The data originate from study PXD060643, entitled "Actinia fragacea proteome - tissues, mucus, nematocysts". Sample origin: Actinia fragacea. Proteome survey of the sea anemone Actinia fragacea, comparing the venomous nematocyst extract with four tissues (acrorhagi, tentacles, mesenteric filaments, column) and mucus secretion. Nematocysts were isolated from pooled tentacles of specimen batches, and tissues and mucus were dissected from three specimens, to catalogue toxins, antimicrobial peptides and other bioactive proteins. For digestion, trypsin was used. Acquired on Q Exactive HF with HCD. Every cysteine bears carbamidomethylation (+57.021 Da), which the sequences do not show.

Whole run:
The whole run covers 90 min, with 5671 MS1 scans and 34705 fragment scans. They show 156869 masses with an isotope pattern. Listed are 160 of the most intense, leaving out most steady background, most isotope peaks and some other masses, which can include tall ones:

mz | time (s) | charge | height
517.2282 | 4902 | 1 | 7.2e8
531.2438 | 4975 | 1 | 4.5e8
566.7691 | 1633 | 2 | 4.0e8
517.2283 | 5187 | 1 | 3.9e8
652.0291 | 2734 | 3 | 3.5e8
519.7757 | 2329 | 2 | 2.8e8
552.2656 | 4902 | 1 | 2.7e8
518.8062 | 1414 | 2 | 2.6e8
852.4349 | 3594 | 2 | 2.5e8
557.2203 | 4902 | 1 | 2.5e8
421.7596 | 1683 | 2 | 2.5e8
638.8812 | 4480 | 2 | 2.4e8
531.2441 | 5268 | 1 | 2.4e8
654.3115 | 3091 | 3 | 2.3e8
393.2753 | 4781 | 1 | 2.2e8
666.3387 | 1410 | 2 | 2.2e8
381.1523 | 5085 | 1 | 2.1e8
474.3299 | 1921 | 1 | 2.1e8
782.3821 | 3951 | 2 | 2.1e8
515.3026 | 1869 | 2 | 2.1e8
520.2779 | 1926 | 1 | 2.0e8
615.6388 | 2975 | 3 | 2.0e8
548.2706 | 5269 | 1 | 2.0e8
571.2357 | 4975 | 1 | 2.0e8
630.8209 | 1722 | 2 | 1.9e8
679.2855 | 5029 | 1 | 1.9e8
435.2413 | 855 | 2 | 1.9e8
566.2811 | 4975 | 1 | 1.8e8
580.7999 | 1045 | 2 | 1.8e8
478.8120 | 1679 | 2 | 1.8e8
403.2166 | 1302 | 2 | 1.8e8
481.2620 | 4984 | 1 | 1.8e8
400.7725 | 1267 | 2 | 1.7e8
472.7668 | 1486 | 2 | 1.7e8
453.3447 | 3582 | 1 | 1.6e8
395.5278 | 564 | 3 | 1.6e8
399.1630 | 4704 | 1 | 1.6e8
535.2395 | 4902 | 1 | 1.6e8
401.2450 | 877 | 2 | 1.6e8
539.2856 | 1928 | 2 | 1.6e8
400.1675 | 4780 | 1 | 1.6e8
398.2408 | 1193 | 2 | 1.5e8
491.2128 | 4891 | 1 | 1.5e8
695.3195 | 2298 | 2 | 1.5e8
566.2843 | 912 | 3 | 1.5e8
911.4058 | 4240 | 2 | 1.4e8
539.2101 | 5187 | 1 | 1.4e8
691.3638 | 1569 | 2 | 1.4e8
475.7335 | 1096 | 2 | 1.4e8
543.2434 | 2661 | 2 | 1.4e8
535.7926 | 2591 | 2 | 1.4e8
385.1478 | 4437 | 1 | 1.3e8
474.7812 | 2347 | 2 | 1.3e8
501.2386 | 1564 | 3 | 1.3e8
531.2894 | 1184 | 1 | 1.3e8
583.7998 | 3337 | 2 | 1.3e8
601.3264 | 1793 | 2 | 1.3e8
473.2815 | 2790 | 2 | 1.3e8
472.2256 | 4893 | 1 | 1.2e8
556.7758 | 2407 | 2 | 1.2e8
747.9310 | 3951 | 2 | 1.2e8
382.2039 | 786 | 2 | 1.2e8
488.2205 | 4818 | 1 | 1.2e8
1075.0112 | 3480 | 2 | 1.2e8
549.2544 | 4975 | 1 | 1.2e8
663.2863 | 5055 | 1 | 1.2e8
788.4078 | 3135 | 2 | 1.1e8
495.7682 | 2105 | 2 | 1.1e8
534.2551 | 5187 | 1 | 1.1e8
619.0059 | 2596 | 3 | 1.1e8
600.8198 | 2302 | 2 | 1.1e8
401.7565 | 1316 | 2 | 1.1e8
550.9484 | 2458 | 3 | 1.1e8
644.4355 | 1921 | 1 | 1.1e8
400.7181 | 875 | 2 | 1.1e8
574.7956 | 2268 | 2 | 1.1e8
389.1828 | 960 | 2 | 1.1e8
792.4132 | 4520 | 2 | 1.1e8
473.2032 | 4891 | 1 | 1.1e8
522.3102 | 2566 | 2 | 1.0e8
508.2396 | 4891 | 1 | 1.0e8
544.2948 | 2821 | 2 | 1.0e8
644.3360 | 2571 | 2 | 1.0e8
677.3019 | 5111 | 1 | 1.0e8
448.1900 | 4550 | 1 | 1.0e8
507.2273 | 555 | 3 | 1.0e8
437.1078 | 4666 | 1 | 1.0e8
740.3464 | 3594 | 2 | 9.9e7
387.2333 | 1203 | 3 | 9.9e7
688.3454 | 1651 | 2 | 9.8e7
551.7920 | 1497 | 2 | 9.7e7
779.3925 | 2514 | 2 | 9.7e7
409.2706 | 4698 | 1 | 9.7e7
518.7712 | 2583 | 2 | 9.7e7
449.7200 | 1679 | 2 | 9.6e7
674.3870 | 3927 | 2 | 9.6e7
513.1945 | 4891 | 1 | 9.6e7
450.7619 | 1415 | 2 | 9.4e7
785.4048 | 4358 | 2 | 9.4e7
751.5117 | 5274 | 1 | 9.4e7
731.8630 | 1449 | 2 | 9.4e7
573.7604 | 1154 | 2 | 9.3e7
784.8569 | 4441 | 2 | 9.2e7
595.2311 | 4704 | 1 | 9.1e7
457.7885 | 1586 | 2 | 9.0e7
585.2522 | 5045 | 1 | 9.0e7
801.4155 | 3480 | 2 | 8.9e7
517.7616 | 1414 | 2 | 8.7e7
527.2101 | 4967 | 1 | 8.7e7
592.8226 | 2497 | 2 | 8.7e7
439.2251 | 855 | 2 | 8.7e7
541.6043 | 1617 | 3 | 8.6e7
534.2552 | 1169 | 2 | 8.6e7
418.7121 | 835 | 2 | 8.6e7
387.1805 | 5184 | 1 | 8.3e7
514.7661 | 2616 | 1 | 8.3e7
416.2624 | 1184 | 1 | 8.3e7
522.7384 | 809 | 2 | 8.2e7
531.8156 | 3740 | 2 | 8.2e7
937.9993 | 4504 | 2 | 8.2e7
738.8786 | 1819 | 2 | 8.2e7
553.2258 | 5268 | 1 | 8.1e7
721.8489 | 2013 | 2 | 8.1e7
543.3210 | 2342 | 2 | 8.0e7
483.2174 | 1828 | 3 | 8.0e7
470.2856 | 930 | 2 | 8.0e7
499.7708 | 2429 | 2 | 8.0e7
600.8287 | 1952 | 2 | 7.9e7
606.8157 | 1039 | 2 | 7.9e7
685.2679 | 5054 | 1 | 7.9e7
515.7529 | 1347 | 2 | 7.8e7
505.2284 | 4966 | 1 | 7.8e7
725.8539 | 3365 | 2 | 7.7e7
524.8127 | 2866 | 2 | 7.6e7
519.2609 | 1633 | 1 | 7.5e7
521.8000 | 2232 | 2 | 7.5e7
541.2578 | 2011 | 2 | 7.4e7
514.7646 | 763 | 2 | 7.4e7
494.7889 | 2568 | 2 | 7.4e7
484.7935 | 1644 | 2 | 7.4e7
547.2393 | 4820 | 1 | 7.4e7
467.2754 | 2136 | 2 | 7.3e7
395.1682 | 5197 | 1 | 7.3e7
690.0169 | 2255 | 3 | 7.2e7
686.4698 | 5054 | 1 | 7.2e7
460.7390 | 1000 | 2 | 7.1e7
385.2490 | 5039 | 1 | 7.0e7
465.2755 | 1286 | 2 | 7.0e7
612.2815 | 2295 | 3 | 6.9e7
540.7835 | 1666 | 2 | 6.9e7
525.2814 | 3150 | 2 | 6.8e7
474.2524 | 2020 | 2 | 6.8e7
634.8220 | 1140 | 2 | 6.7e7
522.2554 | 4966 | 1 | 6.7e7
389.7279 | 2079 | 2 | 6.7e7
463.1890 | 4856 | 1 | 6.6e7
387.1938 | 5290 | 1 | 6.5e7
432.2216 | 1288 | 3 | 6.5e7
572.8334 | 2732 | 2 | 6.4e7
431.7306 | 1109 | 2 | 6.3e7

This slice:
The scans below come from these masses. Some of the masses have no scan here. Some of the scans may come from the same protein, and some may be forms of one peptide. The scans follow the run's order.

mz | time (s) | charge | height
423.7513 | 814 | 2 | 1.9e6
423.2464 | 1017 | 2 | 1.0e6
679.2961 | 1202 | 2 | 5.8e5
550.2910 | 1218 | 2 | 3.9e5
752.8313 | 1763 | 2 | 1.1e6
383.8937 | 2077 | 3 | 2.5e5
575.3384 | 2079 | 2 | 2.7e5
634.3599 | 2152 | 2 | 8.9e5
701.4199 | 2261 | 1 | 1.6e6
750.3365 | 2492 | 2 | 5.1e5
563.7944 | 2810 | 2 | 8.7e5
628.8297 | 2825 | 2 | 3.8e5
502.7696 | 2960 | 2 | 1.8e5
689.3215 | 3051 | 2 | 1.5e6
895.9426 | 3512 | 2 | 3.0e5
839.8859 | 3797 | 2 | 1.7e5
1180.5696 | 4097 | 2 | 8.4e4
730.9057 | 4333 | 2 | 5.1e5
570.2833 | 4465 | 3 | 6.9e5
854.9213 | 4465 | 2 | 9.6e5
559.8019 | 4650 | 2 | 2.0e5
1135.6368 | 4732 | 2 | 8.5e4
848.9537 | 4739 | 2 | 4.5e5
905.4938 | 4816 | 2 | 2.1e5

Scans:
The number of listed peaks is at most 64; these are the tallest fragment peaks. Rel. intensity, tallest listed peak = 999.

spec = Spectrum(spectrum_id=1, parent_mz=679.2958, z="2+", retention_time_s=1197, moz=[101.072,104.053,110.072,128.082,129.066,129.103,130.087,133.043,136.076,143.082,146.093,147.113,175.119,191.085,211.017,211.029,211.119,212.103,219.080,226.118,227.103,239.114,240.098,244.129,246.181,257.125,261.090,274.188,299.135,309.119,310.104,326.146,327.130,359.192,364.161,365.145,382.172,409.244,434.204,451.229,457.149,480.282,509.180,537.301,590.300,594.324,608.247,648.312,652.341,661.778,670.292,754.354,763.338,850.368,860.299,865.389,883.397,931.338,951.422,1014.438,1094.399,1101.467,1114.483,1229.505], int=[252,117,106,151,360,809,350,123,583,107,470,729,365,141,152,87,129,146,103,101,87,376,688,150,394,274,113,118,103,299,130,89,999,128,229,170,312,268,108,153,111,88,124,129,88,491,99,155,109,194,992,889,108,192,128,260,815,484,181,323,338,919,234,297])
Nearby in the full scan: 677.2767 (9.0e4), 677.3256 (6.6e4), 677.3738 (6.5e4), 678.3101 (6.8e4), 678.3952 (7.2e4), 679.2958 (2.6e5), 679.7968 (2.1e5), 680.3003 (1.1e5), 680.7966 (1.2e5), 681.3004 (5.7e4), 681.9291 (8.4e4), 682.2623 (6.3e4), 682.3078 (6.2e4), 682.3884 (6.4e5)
Proposed sequence: QQSMECGGAYVK, firm
Matched peaks: 327.13 b3-NH3, 670.29 precursor-H2O^2, 1101.47 y10, 754.35 y7, 883.40 y8, 129.10 y1-H2O, 147.11 y1, 240.10 b2-NH3, 136.08 immonium Y, 594.32 y6, 931.34 b9-H2O, 246.18 y2, 239.11 b2-H2O, 129.07 int. GA, 130.09 y1-NH3, 1094.40 b10-H2O, 1014.44 y9, 257.13 b2, 409.24 y3, 865.39 y8-H2O, 101.07 a1, 191.09 int. SM-CO, 537.30 y5, 860.30 b8-H2O, 133.04 immonium C(cam), 104.05 immonium M, 261.09 int. ME, 219.08 int. SM, 326.15 b3-H2O, 480.28 y4

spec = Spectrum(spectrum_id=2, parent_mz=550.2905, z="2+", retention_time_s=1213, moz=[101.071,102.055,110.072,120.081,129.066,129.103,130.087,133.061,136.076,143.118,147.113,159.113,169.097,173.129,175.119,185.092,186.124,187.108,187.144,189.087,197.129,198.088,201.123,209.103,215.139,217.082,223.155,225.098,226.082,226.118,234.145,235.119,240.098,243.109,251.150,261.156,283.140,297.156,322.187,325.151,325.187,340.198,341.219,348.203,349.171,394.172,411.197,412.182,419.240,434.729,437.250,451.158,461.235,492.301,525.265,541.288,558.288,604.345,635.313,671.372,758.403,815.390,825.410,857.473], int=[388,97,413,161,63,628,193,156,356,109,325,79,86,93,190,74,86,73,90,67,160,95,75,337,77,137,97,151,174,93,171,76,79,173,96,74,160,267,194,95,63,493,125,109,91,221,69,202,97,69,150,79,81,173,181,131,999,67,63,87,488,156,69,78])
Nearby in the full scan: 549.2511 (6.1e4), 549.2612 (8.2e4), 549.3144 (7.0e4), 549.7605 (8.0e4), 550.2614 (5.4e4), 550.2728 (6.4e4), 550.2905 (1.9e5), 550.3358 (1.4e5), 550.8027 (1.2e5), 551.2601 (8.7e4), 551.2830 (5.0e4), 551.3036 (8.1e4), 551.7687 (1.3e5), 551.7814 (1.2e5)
Proposed sequence: QNVSIPGQEK, firm
Matched peaks: 558.29 y5, 129.10 y1-H2O, 758.40 y7, 101.07 a1, 147.11 y1, 412.18 b4-NH3, 130.09 y1-NH3, 525.27 b5-NH3, 226.08 b2-NH3, 243.11 b2, 283.14 int. PGQ, 225.10 b2-H2O, 541.29 precursor-H2O^2, 102.06 immonium E, 325.15 b3-NH3, 671.37 y6, 461.24 y4, 857.47 y8, 411.20 b4-H2O

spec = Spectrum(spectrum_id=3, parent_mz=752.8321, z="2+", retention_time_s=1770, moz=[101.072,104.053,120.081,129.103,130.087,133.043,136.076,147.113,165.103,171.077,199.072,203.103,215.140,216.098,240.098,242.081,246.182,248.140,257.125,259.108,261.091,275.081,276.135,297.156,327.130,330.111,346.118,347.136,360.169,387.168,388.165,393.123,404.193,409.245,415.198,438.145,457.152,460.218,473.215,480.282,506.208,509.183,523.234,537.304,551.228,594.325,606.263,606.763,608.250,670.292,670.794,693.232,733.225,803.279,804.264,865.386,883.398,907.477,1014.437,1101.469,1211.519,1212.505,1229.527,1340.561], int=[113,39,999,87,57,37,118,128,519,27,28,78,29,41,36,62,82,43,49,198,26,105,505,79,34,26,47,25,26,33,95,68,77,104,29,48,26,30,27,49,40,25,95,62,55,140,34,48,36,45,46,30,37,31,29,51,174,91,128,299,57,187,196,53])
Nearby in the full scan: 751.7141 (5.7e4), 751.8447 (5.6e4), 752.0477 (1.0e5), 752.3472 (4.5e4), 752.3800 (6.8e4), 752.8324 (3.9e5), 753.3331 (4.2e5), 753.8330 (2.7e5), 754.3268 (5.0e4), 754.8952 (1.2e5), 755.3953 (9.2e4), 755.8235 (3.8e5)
Relative to scan 1, this peptide measures about 147.07 Da heavier. The peaks in common include scan 1's y2, y3, y4, y5, y6, y8, y9 and y10. Shifted by that mass: scan 1's b2 to 404.19 (b3 here).
Proposed sequence: FQQSMECGGAYVK, firm
Matched peaks: 120.08 immonium F, 276.14 b2, 1101.47 y10, 259.11 b2-NH3, 1229.53 y11, 1212.51 y11-NH3, 883.40 y8, 594.33 y6, 1014.44 y9, 147.11 y1, 136.08 immonium Y, 101.07 immonium Q, 275.08 int. CGG, 409.25 y3, 129.10 y1-H2O, 246.18 y2, 404.19 b3, 537.30 y5, 1211.52 y11-H2O, 130.09 y1-NH3, 865.39 y8-H2O, 480.28 y4, 257.13 int. QQ, 606.76 y11-H2O^2 M+1, 346.12 int. CGGA, 670.79 y12-H2O^2 M+1, 670.29 y12-H2O^2, 248.14 a2, 216.10 int. QS, 104.05 immonium M, 133.04 immonium C(cam), 606.26 y11-H2O^2, 387.17 b3-NH3, 473.22 b4-H2O, 261.09 int. ME, 347.14 int. QSM

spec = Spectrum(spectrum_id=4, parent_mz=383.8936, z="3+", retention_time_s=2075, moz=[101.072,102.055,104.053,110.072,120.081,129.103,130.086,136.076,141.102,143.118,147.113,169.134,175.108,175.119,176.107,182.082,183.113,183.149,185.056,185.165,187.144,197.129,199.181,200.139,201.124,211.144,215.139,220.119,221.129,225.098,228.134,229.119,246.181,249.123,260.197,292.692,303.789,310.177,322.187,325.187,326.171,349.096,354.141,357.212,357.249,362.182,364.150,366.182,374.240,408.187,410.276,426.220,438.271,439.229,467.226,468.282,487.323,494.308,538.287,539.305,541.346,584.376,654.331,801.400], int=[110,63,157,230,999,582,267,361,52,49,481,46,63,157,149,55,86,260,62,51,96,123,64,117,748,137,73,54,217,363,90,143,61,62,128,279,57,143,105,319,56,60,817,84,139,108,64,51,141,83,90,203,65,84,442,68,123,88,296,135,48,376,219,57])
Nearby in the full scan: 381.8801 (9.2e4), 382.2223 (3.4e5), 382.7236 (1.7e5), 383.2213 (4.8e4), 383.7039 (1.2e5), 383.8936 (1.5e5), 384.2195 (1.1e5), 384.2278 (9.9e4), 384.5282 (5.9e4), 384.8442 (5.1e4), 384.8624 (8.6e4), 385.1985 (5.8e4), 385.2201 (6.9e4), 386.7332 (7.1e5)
Proposed sequence: SHELVPINIK, firm
Matched peaks: 354.14 b3, 129.10 y1-H2O, 147.11 y1, 467.23 b4, 584.38 y5, 225.10 b2, 325.19 int. PIN, 292.69 y5^2, 130.09 y1-NH3, 110.07 immonium H, 374.24 y3, 260.20 y2, 487.32 y4, 439.23 a4, 357.21 y3-NH3, 438.27 int. PINI, 102.06 immonium E

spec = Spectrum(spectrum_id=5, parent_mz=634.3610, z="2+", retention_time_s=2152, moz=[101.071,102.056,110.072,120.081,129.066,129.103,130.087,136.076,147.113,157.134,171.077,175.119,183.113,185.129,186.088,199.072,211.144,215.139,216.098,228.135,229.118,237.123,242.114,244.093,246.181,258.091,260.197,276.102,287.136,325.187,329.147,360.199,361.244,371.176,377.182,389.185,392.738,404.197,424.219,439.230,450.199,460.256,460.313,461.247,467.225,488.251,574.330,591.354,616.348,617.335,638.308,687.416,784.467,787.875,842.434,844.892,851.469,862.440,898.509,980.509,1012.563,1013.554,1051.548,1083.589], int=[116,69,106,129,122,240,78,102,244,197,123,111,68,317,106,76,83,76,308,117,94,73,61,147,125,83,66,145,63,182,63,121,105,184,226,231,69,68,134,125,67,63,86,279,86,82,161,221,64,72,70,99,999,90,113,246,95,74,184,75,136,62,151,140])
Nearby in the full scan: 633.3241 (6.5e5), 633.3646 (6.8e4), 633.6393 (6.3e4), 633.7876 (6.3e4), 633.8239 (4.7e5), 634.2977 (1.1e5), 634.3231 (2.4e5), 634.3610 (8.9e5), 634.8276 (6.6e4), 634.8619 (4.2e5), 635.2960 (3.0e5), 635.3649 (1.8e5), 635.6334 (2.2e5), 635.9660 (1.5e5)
Proposed sequence: LAANNPLLTGQR, firm
Matched peaks: 784.47 y7, 185.13 b2, 461.25 y4, 157.13 a2, 898.51 y8, 325.19 int. NPL, 574.33 y5, 1083.59 y10, 1012.56 y9, 439.23 int. NNPL, 360.20 y3, 101.07 immonium Q, 175.12 y1, 687.42 y6, 467.23 b5-NH3, 392.74 y7^2, 287.14 int. TGQ

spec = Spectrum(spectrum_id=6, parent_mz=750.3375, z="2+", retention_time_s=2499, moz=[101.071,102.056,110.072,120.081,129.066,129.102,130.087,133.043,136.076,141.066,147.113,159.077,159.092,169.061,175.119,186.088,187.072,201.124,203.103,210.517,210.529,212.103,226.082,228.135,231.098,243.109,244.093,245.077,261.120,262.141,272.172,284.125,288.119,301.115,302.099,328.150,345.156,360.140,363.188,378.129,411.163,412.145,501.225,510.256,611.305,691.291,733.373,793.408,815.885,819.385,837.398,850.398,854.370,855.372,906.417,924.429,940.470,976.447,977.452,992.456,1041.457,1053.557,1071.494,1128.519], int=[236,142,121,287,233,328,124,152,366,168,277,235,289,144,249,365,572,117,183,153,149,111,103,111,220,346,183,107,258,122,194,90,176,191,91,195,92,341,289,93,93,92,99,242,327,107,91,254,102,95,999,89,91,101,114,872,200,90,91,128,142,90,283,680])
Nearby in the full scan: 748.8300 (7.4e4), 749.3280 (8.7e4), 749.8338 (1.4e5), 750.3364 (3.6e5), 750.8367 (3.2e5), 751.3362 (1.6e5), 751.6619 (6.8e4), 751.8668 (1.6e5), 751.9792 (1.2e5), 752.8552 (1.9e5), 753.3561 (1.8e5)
Proposed sequence: ADGQGFSPETFTDK, firm
Matched peaks: 837.40 y7, 924.43 y8, 1128.52 y10, 187.07 b2, 186.09 int. GQ, 243.11 int. GQG, 129.10 y1-H2O, 611.31 y5, 363.19 y3, 120.08 immonium F, 1071.49 y9, 147.11 y1, 510.26 y4, 101.07 immonium Q, 159.08 a2, 231.10 int. ET, 328.15 int. PET, 301.12 int. DGQ, 244.09 b3, 203.10 int. ET-CO, 169.06 b2-H2O, 102.06 immonium E, 130.09 y1-NH3, 262.14 y2, 906.42 y8-H2O, 691.29 int. PETFTD, 226.08 b3-H2O, 819.39 y7-H2O, 411.16 b5-H2O, 412.15 b5-NH3

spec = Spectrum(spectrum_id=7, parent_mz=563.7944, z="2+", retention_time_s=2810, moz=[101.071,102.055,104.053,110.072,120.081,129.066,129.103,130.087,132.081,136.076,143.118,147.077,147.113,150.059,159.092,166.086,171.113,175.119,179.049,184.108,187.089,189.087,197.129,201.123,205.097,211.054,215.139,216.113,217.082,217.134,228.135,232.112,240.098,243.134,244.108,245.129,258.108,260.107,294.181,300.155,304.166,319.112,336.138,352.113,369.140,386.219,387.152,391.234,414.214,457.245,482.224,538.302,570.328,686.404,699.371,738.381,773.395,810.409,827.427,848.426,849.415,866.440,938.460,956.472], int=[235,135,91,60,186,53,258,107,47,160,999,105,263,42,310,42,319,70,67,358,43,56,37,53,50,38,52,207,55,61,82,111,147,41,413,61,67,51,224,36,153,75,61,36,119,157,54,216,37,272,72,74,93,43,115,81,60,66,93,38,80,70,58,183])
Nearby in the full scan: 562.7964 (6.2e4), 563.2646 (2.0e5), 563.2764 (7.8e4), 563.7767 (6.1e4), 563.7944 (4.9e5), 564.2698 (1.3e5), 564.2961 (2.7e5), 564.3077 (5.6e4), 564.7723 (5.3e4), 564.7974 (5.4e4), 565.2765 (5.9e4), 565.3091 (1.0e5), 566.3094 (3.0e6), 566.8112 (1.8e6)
Proposed sequence: GIEQEIYFK, firm
Matched peaks: 143.12 a2, 171.11 b2, 457.25 y3, 147.11 y1, 129.10 y1-H2O, 101.07 immonium Q, 294.18 y2, 120.08 immonium F, 956.47 y7, 136.08 immonium Y, 102.06 immonium E, 369.14 int. EQE-H2O, 699.37 y5, 130.09 y1-NH3, 570.33 y4, 827.43 y6, 810.41 y6-NH3, 938.46 y7-H2O, 387.15 int. EQE, 414.21 y6^2, 300.16 b3

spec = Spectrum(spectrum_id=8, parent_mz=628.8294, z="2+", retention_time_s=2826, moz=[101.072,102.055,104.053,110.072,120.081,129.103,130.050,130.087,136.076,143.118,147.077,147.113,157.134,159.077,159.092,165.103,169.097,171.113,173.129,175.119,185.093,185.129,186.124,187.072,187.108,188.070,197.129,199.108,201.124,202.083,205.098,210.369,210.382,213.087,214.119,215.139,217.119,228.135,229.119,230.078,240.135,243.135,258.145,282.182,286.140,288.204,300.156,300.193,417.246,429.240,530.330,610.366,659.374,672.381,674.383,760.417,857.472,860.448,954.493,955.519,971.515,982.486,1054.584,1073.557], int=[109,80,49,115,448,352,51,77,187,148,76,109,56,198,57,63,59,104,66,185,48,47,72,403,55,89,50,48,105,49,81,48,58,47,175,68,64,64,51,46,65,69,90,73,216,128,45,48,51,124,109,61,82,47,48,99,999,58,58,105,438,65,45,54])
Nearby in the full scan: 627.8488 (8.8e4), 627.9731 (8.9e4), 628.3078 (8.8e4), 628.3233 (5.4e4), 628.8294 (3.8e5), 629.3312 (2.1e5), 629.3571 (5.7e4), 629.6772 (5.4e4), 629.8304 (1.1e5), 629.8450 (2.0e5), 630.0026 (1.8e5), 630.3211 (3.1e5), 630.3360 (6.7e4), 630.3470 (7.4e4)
Proposed sequence: DAVNPTELELR, firm
Matched peaks: 857.47 y7, 971.52 y8, 187.07 b2, 286.14 b3, 159.08 a2, 175.12 y1, 214.12 int. VN, 143.12 int. AV-CO, 288.20 y2, 429.24 y7^2, 530.33 y4, 171.11 int. AV, 760.42 y6, 258.15 a3, 659.37 y5, 102.06 immonium E, 186.12 int. VN-CO, 243.14 int. EL, 215.14 int. EL-CO, 954.49 y8-NH3, 417.25 y3, 199.11 int. PT

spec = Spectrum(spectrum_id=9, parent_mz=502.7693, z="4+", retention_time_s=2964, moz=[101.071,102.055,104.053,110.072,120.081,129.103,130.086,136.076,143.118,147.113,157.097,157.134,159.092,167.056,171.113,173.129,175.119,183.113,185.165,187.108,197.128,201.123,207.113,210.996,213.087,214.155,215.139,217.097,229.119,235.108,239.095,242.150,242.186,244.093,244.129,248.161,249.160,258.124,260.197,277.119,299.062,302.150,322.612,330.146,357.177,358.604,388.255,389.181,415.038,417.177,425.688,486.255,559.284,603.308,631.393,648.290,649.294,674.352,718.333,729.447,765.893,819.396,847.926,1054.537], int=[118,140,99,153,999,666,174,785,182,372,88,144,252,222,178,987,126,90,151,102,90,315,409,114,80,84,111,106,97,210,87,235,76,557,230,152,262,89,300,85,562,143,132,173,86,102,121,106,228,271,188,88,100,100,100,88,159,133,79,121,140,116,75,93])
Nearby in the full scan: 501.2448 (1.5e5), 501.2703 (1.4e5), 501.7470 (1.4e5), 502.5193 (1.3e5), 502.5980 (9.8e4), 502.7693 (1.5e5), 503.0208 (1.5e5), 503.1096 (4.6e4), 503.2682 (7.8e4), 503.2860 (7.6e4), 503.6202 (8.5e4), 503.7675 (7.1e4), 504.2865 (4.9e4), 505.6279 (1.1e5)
Proposed sequence: SILYDDTTIHKVEMITK with an M+1 precursor, good
Matched peaks: 173.13 a2, 136.08 immonium Y, 129.10 y1-H2O, 147.11 y1, 201.12 b2, 130.09 y1-NH3, 110.07 immonium H, 248.16 y2, 765.89 y13^2, 102.06 immonium E, 603.31 y5-H2O, 104.05 immonium M, 183.11 b2-H2O

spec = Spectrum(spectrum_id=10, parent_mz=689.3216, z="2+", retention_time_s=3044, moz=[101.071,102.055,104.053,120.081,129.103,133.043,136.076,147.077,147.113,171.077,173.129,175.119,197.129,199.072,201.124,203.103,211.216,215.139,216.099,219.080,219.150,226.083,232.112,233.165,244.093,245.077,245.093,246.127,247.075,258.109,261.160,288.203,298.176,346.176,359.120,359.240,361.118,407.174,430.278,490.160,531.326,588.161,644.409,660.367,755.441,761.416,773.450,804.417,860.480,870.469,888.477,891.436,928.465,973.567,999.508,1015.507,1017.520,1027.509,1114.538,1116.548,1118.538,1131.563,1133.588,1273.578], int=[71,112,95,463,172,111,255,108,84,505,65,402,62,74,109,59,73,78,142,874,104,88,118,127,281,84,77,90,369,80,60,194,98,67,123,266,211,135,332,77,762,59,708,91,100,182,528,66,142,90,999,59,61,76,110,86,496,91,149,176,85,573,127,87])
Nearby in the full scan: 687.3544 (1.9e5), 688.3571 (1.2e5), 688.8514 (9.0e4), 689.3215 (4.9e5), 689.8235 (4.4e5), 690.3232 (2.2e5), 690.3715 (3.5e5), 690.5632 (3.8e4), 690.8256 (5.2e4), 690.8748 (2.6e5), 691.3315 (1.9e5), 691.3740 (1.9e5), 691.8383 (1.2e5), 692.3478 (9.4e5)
Proposed sequence: DMNEDELTAAIR, firm
Matched peaks: 888.48 y8, 219.08 a2, 531.33 y5, 644.41 y6, 1131.56 y10, 773.45 y7, 1017.52 y9, 175.12 y1, 247.08 b2, 430.28 y4, 244.09 int. NE, 359.24 y3, 361.12 b3, 288.20 y2, 1114.54 y10-NH3, 216.10 int. NE-CO, 359.12 int. NED, 102.06 immonium E, 999.51 y9-H2O, 755.44 y7-H2O, 104.05 immonium M, 870.47 y8-H2O, 226.08 int. NE-H2O, 245.08 int. ED, 215.14 int. LT, 490.16 b4, 197.13 int. LT-H2O, 588.16 b5-NH3

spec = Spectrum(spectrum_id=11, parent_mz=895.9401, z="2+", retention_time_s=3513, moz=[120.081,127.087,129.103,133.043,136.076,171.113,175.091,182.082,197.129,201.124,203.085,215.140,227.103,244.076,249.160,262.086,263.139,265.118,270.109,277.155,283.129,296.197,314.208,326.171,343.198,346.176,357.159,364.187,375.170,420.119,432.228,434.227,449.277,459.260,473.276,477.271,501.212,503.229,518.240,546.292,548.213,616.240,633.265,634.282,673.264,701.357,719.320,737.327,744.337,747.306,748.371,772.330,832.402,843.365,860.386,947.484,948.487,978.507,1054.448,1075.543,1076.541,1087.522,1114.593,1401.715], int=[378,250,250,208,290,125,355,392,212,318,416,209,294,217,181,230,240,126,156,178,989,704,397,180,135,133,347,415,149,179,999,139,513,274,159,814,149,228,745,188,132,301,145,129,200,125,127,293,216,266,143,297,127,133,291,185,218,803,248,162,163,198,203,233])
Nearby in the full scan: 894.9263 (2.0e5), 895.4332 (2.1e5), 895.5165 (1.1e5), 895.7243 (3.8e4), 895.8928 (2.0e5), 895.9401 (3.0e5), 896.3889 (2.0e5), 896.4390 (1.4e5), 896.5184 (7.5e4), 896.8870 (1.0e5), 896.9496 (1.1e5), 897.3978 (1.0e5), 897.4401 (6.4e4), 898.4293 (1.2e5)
Proposed sequence: VAFGTDLNIINDPNCK, good
Matched peaks: 518.24 y4, 120.08 immonium F, 616.24 y5-NH3, 860.39 y7, 747.31 y6, 129.10 y1-H2O, 133.04 immonium C(cam), 1087.52 y9, 501.21 y4-NH3, 633.27 y5, 843.37 y7-NH3, 171.11 b2

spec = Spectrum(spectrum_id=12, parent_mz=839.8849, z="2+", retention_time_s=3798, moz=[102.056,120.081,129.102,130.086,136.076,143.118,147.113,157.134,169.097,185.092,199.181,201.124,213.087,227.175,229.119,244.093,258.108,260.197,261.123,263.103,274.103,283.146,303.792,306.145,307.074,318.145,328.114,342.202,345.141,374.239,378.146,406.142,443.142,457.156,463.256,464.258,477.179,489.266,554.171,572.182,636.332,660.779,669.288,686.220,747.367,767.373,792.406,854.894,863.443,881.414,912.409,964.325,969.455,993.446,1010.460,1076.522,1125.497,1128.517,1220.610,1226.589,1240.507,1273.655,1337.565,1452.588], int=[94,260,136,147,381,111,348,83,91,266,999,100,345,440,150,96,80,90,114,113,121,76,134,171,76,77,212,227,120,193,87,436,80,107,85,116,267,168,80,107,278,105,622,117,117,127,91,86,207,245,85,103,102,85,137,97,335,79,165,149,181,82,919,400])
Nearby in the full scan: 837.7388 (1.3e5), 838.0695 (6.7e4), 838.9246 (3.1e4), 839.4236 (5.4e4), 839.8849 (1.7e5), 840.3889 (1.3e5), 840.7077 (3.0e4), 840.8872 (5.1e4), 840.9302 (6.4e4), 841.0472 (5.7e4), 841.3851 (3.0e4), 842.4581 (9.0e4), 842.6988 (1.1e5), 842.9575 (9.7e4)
Proposed sequence: LLDPDDENMFDNLK, firm
Matched peaks: 199.18 a2, 1337.57 y11, 669.29 y11^2, 227.18 b2, 1452.59 y12, 147.11 y1, 213.09 int. DP, 1125.50 y9, 636.33 y5, 185.09 int. DP-CO, 120.08 immonium F, 881.41 y7, 342.20 b3, 328.11 int. DPD, 374.24 y3, 1240.51 y10, 489.27 y4, 229.12 int. LD, 130.09 y1-NH3, 1010.46 y8, 129.10 y1-H2O, 767.37 y6, 263.10 int. FD, 457.16 int. PDDE, 660.78 y11-NH3^2, 201.12 int. LD-CO, 244.09 int. EN, 102.06 immonium E, 260.20 y2, 993.45 y8-NH3, 443.14 int. DPDD

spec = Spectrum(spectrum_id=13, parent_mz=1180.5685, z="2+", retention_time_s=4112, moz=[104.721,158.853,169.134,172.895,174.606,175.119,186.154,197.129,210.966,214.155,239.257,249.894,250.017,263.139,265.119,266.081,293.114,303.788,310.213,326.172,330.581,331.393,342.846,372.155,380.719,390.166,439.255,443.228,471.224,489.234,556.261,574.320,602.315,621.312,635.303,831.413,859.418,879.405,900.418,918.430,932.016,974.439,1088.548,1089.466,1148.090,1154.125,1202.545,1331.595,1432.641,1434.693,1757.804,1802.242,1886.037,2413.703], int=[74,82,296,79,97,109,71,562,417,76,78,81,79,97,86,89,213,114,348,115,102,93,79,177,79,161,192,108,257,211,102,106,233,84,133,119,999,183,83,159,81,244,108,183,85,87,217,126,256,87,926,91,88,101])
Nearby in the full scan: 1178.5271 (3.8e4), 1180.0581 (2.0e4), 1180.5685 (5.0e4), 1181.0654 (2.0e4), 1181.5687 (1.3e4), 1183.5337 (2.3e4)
Proposed sequence: EYPVLPEVTEIDDPTVEEER with an M+1 precursor, firm
Matched peaks: 859.42 y7, 1757.80 y15, 197.13 int. PV, 310.21 int. PVL, 169.13 int. PV-CO, 471.22 b4-H2O, 1432.64 y12, 974.44 y8, 602.32 b5, 1202.55 y10, 293.11 b2, 489.23 b4, 439.26 int. VLPE, 1089.47 y9, 879.41 y15^2, 372.16 b3-H2O, 390.17 b3, 1331.60 y11, 326.17 int. PEV, 175.12 y1, 574.32 a5, 556.26 int. PEVTE, 265.12 a2

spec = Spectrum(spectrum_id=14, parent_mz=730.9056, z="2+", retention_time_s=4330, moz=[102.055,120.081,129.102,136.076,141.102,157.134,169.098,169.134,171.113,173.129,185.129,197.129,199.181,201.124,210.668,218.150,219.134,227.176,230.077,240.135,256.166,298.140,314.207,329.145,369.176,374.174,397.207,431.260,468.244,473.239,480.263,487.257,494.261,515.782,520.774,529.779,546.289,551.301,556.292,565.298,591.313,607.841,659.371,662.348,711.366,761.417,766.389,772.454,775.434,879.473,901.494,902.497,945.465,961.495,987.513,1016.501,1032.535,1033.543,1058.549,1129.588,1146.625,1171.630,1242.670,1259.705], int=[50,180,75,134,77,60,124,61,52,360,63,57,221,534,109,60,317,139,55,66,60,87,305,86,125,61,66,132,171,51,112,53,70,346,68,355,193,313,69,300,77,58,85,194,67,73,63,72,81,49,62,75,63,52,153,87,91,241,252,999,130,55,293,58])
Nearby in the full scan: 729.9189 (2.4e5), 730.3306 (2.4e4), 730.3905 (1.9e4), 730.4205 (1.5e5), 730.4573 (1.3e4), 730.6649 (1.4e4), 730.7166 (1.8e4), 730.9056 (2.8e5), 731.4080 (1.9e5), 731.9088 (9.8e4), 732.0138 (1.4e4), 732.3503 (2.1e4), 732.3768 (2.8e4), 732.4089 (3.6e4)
Proposed sequence: APAEVKDYLAAIIS, firm
Matched peaks: 1129.59 b11, 201.12 y2-H2O, 529.78 b10^2, 219.13 y2, 314.21 y3-H2O, 565.30 b11^2, 1242.67 b12, 1058.55 b10, 199.18 int. II-CO, 468.24 b5, 987.51 b9, 227.18 int. II, 136.08 immonium Y, 369.18 b4, 169.10 b2, 298.14 int. PAE, 141.10 a2, 494.26 b9^2, 556.29 b11-H2O^2, 520.77 b10-H2O^2, 711.37 b7, 240.14 b3, 397.21 int. PAEV, 185.13 int. LA, 256.17 int. LAA, 157.13 int. LA-CO, 102.06 immonium E

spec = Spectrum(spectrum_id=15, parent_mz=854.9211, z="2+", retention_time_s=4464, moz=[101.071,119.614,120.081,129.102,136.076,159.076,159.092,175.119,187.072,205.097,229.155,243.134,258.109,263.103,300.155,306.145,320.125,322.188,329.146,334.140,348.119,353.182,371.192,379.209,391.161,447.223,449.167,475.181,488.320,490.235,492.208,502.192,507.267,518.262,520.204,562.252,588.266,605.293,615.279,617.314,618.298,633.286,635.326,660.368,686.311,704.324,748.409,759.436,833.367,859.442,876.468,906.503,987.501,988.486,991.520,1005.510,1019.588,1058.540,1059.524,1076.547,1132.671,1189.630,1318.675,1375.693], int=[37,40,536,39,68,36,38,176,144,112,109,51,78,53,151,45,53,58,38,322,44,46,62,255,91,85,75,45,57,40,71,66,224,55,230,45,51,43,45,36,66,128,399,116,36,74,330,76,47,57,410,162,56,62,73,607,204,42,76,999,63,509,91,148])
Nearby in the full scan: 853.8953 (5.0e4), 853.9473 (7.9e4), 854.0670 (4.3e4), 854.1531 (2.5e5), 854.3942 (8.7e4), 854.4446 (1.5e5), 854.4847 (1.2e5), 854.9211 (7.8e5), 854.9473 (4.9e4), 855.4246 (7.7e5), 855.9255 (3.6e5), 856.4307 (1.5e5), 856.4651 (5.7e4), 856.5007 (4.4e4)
Proposed sequence: ADFGELAEQIQQGFR, firm
Matched peaks: 1076.55 y9, 1005.51 y8, 120.08 immonium F, 1189.63 y10, 876.47 y7, 635.33 y5, 748.41 y6, 334.14 b3, 379.21 y3, 520.20 b5, 507.27 y4, 175.12 y1, 300.16 int. GEL, 1375.69 y12, 187.07 b2, 633.29 b6, 205.10 int. FG, 391.16 b4, 1318.68 y11, 447.22 int. FGEL, 258.11 int. EQ, 1059.52 y9-NH3, 449.17 int. DFGE, 704.32 b7, 492.21 a5, 618.30 y5-NH3, 502.19 b5-H2O, 988.49 y8-NH3, 371.19 int. EQI, 322.19 y2, 859.44 y7-NH3, 987.50 y8-H2O, 320.13 int. DFG, 263.10 int. DF, 243.13 int. EL, 833.37 b8, 353.18 int. EQI-H2O, 615.28 b6-H2O, 306.15 a3, 605.29 a6, 1058.54 y9-H2O, 329.15 int. AEQ, 101.07 immonium Q, 686.31 b7-H2O, 159.08 a2

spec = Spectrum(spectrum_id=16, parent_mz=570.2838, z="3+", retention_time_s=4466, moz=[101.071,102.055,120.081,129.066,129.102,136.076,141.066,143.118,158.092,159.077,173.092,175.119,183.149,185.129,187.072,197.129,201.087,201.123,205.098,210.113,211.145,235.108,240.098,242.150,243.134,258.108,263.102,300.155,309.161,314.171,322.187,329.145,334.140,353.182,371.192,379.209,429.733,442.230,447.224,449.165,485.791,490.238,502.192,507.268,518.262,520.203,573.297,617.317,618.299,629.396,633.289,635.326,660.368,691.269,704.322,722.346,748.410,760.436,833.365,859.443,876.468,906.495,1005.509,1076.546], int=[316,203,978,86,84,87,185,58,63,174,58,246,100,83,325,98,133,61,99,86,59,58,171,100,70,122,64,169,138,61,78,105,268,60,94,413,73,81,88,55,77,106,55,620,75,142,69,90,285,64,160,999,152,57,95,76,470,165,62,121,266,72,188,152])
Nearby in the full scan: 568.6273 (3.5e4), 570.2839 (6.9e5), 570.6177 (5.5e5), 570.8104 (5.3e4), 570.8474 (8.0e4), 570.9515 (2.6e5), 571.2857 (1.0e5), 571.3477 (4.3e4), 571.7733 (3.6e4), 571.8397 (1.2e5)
The same neutral mass as scan 15, in a different charge state and at about the same time. The peaks in common include that scan's y2, y3, y4, y5, y6, y7, y8 and y9.
Proposed sequence: ADFGELAEQIQQGFR, firm
Matched peaks: 635.33 y5, 120.08 immonium F, 507.27 y4, 748.41 y6, 379.21 y3, 187.07 b2, 101.07 immonium Q, 618.30 y5-NH3, 334.14 b3, 876.47 y7, 175.12 y1, 102.06 immonium E, 1005.51 y8, 159.08 a2, 240.10 int. EQ-H2O, 300.16 int. GEL, 633.29 b6, 1076.55 y9, 520.20 b5, 201.09 int. AE, 258.11 int. EQ, 859.44 y7-NH3, 490.24 y4-NH3, 329.15 int. AEQ, 242.15 int. QI, 205.10 int. FG, 704.32 b7, 371.19 int. EQI, 447.22 int. FGEL, 185.13 int. LA, 442.23 int. LAEQ, 322.19 y2, 243.13 int. EL, 263.10 int. DF, 158.09 y1-NH3, 833.37 b8, 314.17 int. ELA, 353.18 int. EQI-H2O, 173.09 int. AE-CO, 235.11 int. DF-CO, 449.17 int. DFGE, 502.19 b5-H2O

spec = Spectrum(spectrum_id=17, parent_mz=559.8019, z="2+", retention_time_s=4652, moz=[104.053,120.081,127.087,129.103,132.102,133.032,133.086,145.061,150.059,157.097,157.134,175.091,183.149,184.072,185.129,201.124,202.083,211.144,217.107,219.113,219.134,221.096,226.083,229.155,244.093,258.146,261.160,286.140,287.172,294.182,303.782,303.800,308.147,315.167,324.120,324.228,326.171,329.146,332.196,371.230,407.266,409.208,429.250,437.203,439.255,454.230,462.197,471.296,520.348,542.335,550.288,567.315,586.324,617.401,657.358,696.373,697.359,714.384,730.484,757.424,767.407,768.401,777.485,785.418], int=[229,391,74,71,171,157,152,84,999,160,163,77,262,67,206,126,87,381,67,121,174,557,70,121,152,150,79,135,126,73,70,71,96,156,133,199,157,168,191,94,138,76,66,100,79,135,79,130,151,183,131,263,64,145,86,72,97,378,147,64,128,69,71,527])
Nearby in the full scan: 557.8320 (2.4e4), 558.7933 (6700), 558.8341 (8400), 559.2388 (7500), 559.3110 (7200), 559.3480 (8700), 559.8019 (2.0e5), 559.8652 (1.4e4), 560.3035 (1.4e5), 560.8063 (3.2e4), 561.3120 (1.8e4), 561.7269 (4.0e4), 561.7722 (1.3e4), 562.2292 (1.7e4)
Proposed sequence: QDPIIFALAM, firm
Matched peaks: 150.06 y1, 221.10 y2, 785.42 b7, 120.08 immonium F, 211.14 int. PI, 714.38 b6, 567.32 b5, 183.15 int. PI-CO, 104.05 immonium M, 185.13 int. AL, 324.23 int. PII, 332.20 int. IFA, 542.34 int. PIIFA, 157.13 int. AL-CO, 326.17 int. DPI, 244.09 b2, 454.23 b4, 324.12 b3-NH3, 550.29 b5-NH3, 471.30 int. PIIF, 767.41 b7-H2O, 219.11 int. FA, 437.20 b4-NH3, 697.36 b6-NH3, 439.26 int. DPII, 261.16 int. IF, 696.37 b6-H2O, 226.08 b2-H2O, 768.40 b7-NH3, 757.42 a7

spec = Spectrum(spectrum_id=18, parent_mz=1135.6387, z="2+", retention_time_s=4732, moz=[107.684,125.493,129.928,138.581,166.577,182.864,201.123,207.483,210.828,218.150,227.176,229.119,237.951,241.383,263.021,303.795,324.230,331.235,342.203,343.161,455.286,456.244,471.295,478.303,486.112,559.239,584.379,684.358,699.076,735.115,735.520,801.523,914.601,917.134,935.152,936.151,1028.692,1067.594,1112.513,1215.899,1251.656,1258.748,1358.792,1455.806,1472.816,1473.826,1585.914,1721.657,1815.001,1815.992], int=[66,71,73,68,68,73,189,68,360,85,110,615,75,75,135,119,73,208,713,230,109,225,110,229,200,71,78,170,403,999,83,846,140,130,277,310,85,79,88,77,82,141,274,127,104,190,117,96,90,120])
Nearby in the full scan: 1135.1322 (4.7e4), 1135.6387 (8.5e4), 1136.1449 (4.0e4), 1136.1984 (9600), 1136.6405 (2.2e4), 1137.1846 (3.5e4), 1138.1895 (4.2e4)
Proposed sequence: DILLNDLNTDDIIPLLFLAK with an M+1 precursor, good; or DILLNDLN(+0.98)TDDIIPLLFLAK, speculative
A deamidated peptide is hard to tell from a heavier isotope of the unmodified one.
Matched peaks for the leading candidate: 801.52 y7, 342.20 b3, 229.12 b2, 1358.79 y12, 343.16 int. LND, 478.30 y4, 456.24 int. LLND, 331.24 y3, 201.12 a2, 684.36 b6, 914.60 y8, 1455.81 y13-NH3, 1815.99 y16 M+1, 1585.91 y14, 227.18 int. IL, 471.30 int. PLLF, 455.29 b4, 1815.00 y16, 218.15 y2, 584.38 int. PLLFL, 324.23 int. IIP

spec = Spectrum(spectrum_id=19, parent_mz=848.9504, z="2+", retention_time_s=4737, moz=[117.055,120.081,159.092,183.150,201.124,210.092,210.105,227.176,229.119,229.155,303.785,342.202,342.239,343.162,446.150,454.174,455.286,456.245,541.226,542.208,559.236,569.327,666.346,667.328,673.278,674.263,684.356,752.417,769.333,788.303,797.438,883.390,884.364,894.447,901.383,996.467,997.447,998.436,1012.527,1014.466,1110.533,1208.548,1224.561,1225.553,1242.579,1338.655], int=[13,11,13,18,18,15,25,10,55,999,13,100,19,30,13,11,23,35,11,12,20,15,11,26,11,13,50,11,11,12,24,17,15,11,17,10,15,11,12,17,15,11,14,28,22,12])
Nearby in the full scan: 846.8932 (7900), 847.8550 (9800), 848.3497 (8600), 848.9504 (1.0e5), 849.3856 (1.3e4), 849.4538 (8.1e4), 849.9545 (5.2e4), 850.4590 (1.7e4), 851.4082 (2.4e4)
Proposed sequence: DILLNDLNTDDIIPL, firm
Matched peaks: 229.16 y2, 342.20 b3, 229.12 b2, 684.36 b6, 456.25 int. LLND, 343.16 int. LND, 1225.55 b11-NH3, 667.33 b6-NH3, 797.44 b7, 455.29 b4, 1242.58 b11, 342.24 y3, 201.12 a2, 569.33 b5, 1110.53 b10-NH3, 1224.56 b11-H2O, 446.15 int. NTDD, 1012.53 b9, 1338.66 b12-NH3, 666.35 b6-H2O, 894.45 b8-NH3, 227.18 int. IL

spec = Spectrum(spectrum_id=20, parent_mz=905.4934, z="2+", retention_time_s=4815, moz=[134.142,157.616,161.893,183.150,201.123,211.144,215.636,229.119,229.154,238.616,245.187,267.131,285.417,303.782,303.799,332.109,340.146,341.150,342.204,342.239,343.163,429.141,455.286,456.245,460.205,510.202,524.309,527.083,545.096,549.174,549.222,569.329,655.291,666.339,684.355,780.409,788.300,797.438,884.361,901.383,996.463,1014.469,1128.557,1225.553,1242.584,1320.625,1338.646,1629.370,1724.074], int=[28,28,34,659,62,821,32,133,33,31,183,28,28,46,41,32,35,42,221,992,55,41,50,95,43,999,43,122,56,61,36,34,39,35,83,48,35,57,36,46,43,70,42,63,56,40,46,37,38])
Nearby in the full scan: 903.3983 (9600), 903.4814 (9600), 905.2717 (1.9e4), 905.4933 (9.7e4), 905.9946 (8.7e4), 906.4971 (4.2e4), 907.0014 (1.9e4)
Relative to scan 19, this peptide measures about 113.09 Da heavier. Shared peaks include scan 19's b2, b3, b4, b5, b6, b7 and b11. Moved by the same mass: that scan's y2 to 342.24 (y3 here).
Proposed sequence: DILLNDLNTDDIIPLL, firm
Matched peaks: 342.24 y3, 342.20 b3, 245.19 y2, 229.12 b2, 456.25 int. LLND, 684.36 b6, 1225.55 b11-NH3, 201.12 a2, 797.44 b7, 1242.58 b11, 343.16 int. LND, 455.29 b4, 780.41 b7-NH3, 1338.65 b12-NH3, 666.34 b6-H2O, 569.33 b5, 332.11 int. TDD

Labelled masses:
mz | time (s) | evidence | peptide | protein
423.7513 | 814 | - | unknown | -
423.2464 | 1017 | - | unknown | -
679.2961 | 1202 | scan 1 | QQSMECGGAYVK | Calnexin-like (A0A6P8HHA9)
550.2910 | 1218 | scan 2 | QNVSIPGQEK | Tight junction protein ZO-1-like isoform X1 (A0A6P8J083)
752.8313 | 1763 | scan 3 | FQQSMECGGAYVK | Calnexin-like (A0A6P8HHA9)
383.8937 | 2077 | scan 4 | SHELVPINIK | RNA-binding protein RO60 (A0A6P8HZQ9)
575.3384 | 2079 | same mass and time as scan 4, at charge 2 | SHELVPINIK | RNA-binding protein RO60 (A0A6P8HZQ9)
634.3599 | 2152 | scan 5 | LAANNPLLTGQR | H(+)-transporting two-sector ATPase (A0A6P8IB06)
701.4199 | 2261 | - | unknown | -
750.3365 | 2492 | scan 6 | ADGQGFSPETFTDK | Calnexin-like (A0A6P8HHA9)
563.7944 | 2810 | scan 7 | GIEQEIYFK | Tight junction protein ZO-1-like isoform X1 (A0A6P8J083)
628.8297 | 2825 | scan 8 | DAVNPTELELR | Tight junction protein ZO-1-like isoform X1 (A0A6P8J083)
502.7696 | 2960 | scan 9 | SILYDDTTIHKVEMITK with an M+1 precursor | Proteasome subunit alpha type (A0A6P8I685)
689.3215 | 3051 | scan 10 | DMNEDELTAAIR | RNA-binding protein RO60 (A0A6P8HZQ9)
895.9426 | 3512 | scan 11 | VAFGTDLNIINDPNCK | Cholesterol 24-hydroxylase (A0A6P8HMZ7)
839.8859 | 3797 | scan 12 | LLDPDDENMFDNLK | procollagen-proline 3-dioxygenase (A0A6P8J5V7)
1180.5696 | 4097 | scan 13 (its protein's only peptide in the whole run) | EYPVLPEVTEIDDPTVEEER with an M+1 precursor | Radial spoke head protein 4 homolog A-like (A0A6P8J0G5) (rests on one peptide)
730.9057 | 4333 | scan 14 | APAEVKDYLAAIIS | Proteasome subunit alpha type (A0A6P8I685)
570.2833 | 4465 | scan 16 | ADFGELAEQIQQGFR | H(+)-transporting two-sector ATPase (A0A6P8IB06)
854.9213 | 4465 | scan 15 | ADFGELAEQIQQGFR | H(+)-transporting two-sector ATPase (A0A6P8IB06)
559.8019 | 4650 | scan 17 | QDPIIFALAM | RNA-binding protein RO60 (A0A6P8HZQ9)
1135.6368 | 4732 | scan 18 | DILLNDLNTDDIIPLLFLAK with an M+1 precursor | Tight junction protein ZO-1-like isoform X1 (A0A6P8J083)
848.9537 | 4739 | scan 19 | DILLNDLNTDDIIPL | Tight junction protein ZO-1-like isoform X1 (A0A6P8J083)
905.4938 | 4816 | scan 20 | DILLNDLNTDDIIPLL | Tight junction protein ZO-1-like isoform X1 (A0A6P8J083)

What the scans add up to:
- Scans 1, 3 and 6: 3 peptides of Calnexin-like (LOC116292589, A0A6P8HHA9, Actinia tenebrosa). These scans cover residues 170-182 and 185-198 of its 595 residues.
- Scans 2, 7, 8, 18, 19 and 20: 6 peptides of Tight junction protein ZO-1-like isoform X1 (LOC116307187, A0A6P8J083, Actinia tenebrosa). These scans cover residues 16-35, 1263-1273, 1584-1592 and 1662-1671 of its 1685 residues.
- Scans 4, 10 and 17: 3 peptides of RNA-binding protein RO60 (LOC116296927, A0A6P8HZQ9, Actinia tenebrosa). These scans cover residues 106-115, 253-264 and 433-442 of its 556 residues.
- Scans 5, 15 and 16: 2 peptides of H(+)-transporting two-sector ATPase (LOC116298244, A0A6P8IB06, Actinia tenebrosa). These scans cover residues 225-236 and 603-617 of its 621 residues.
- Scans 9 and 14: 2 peptides of Proteasome subunit alpha type (LOC116299572, A0A6P8I685, Actinia tenebrosa). These scans cover residues 53-69 and 221-234 of its 234 residues.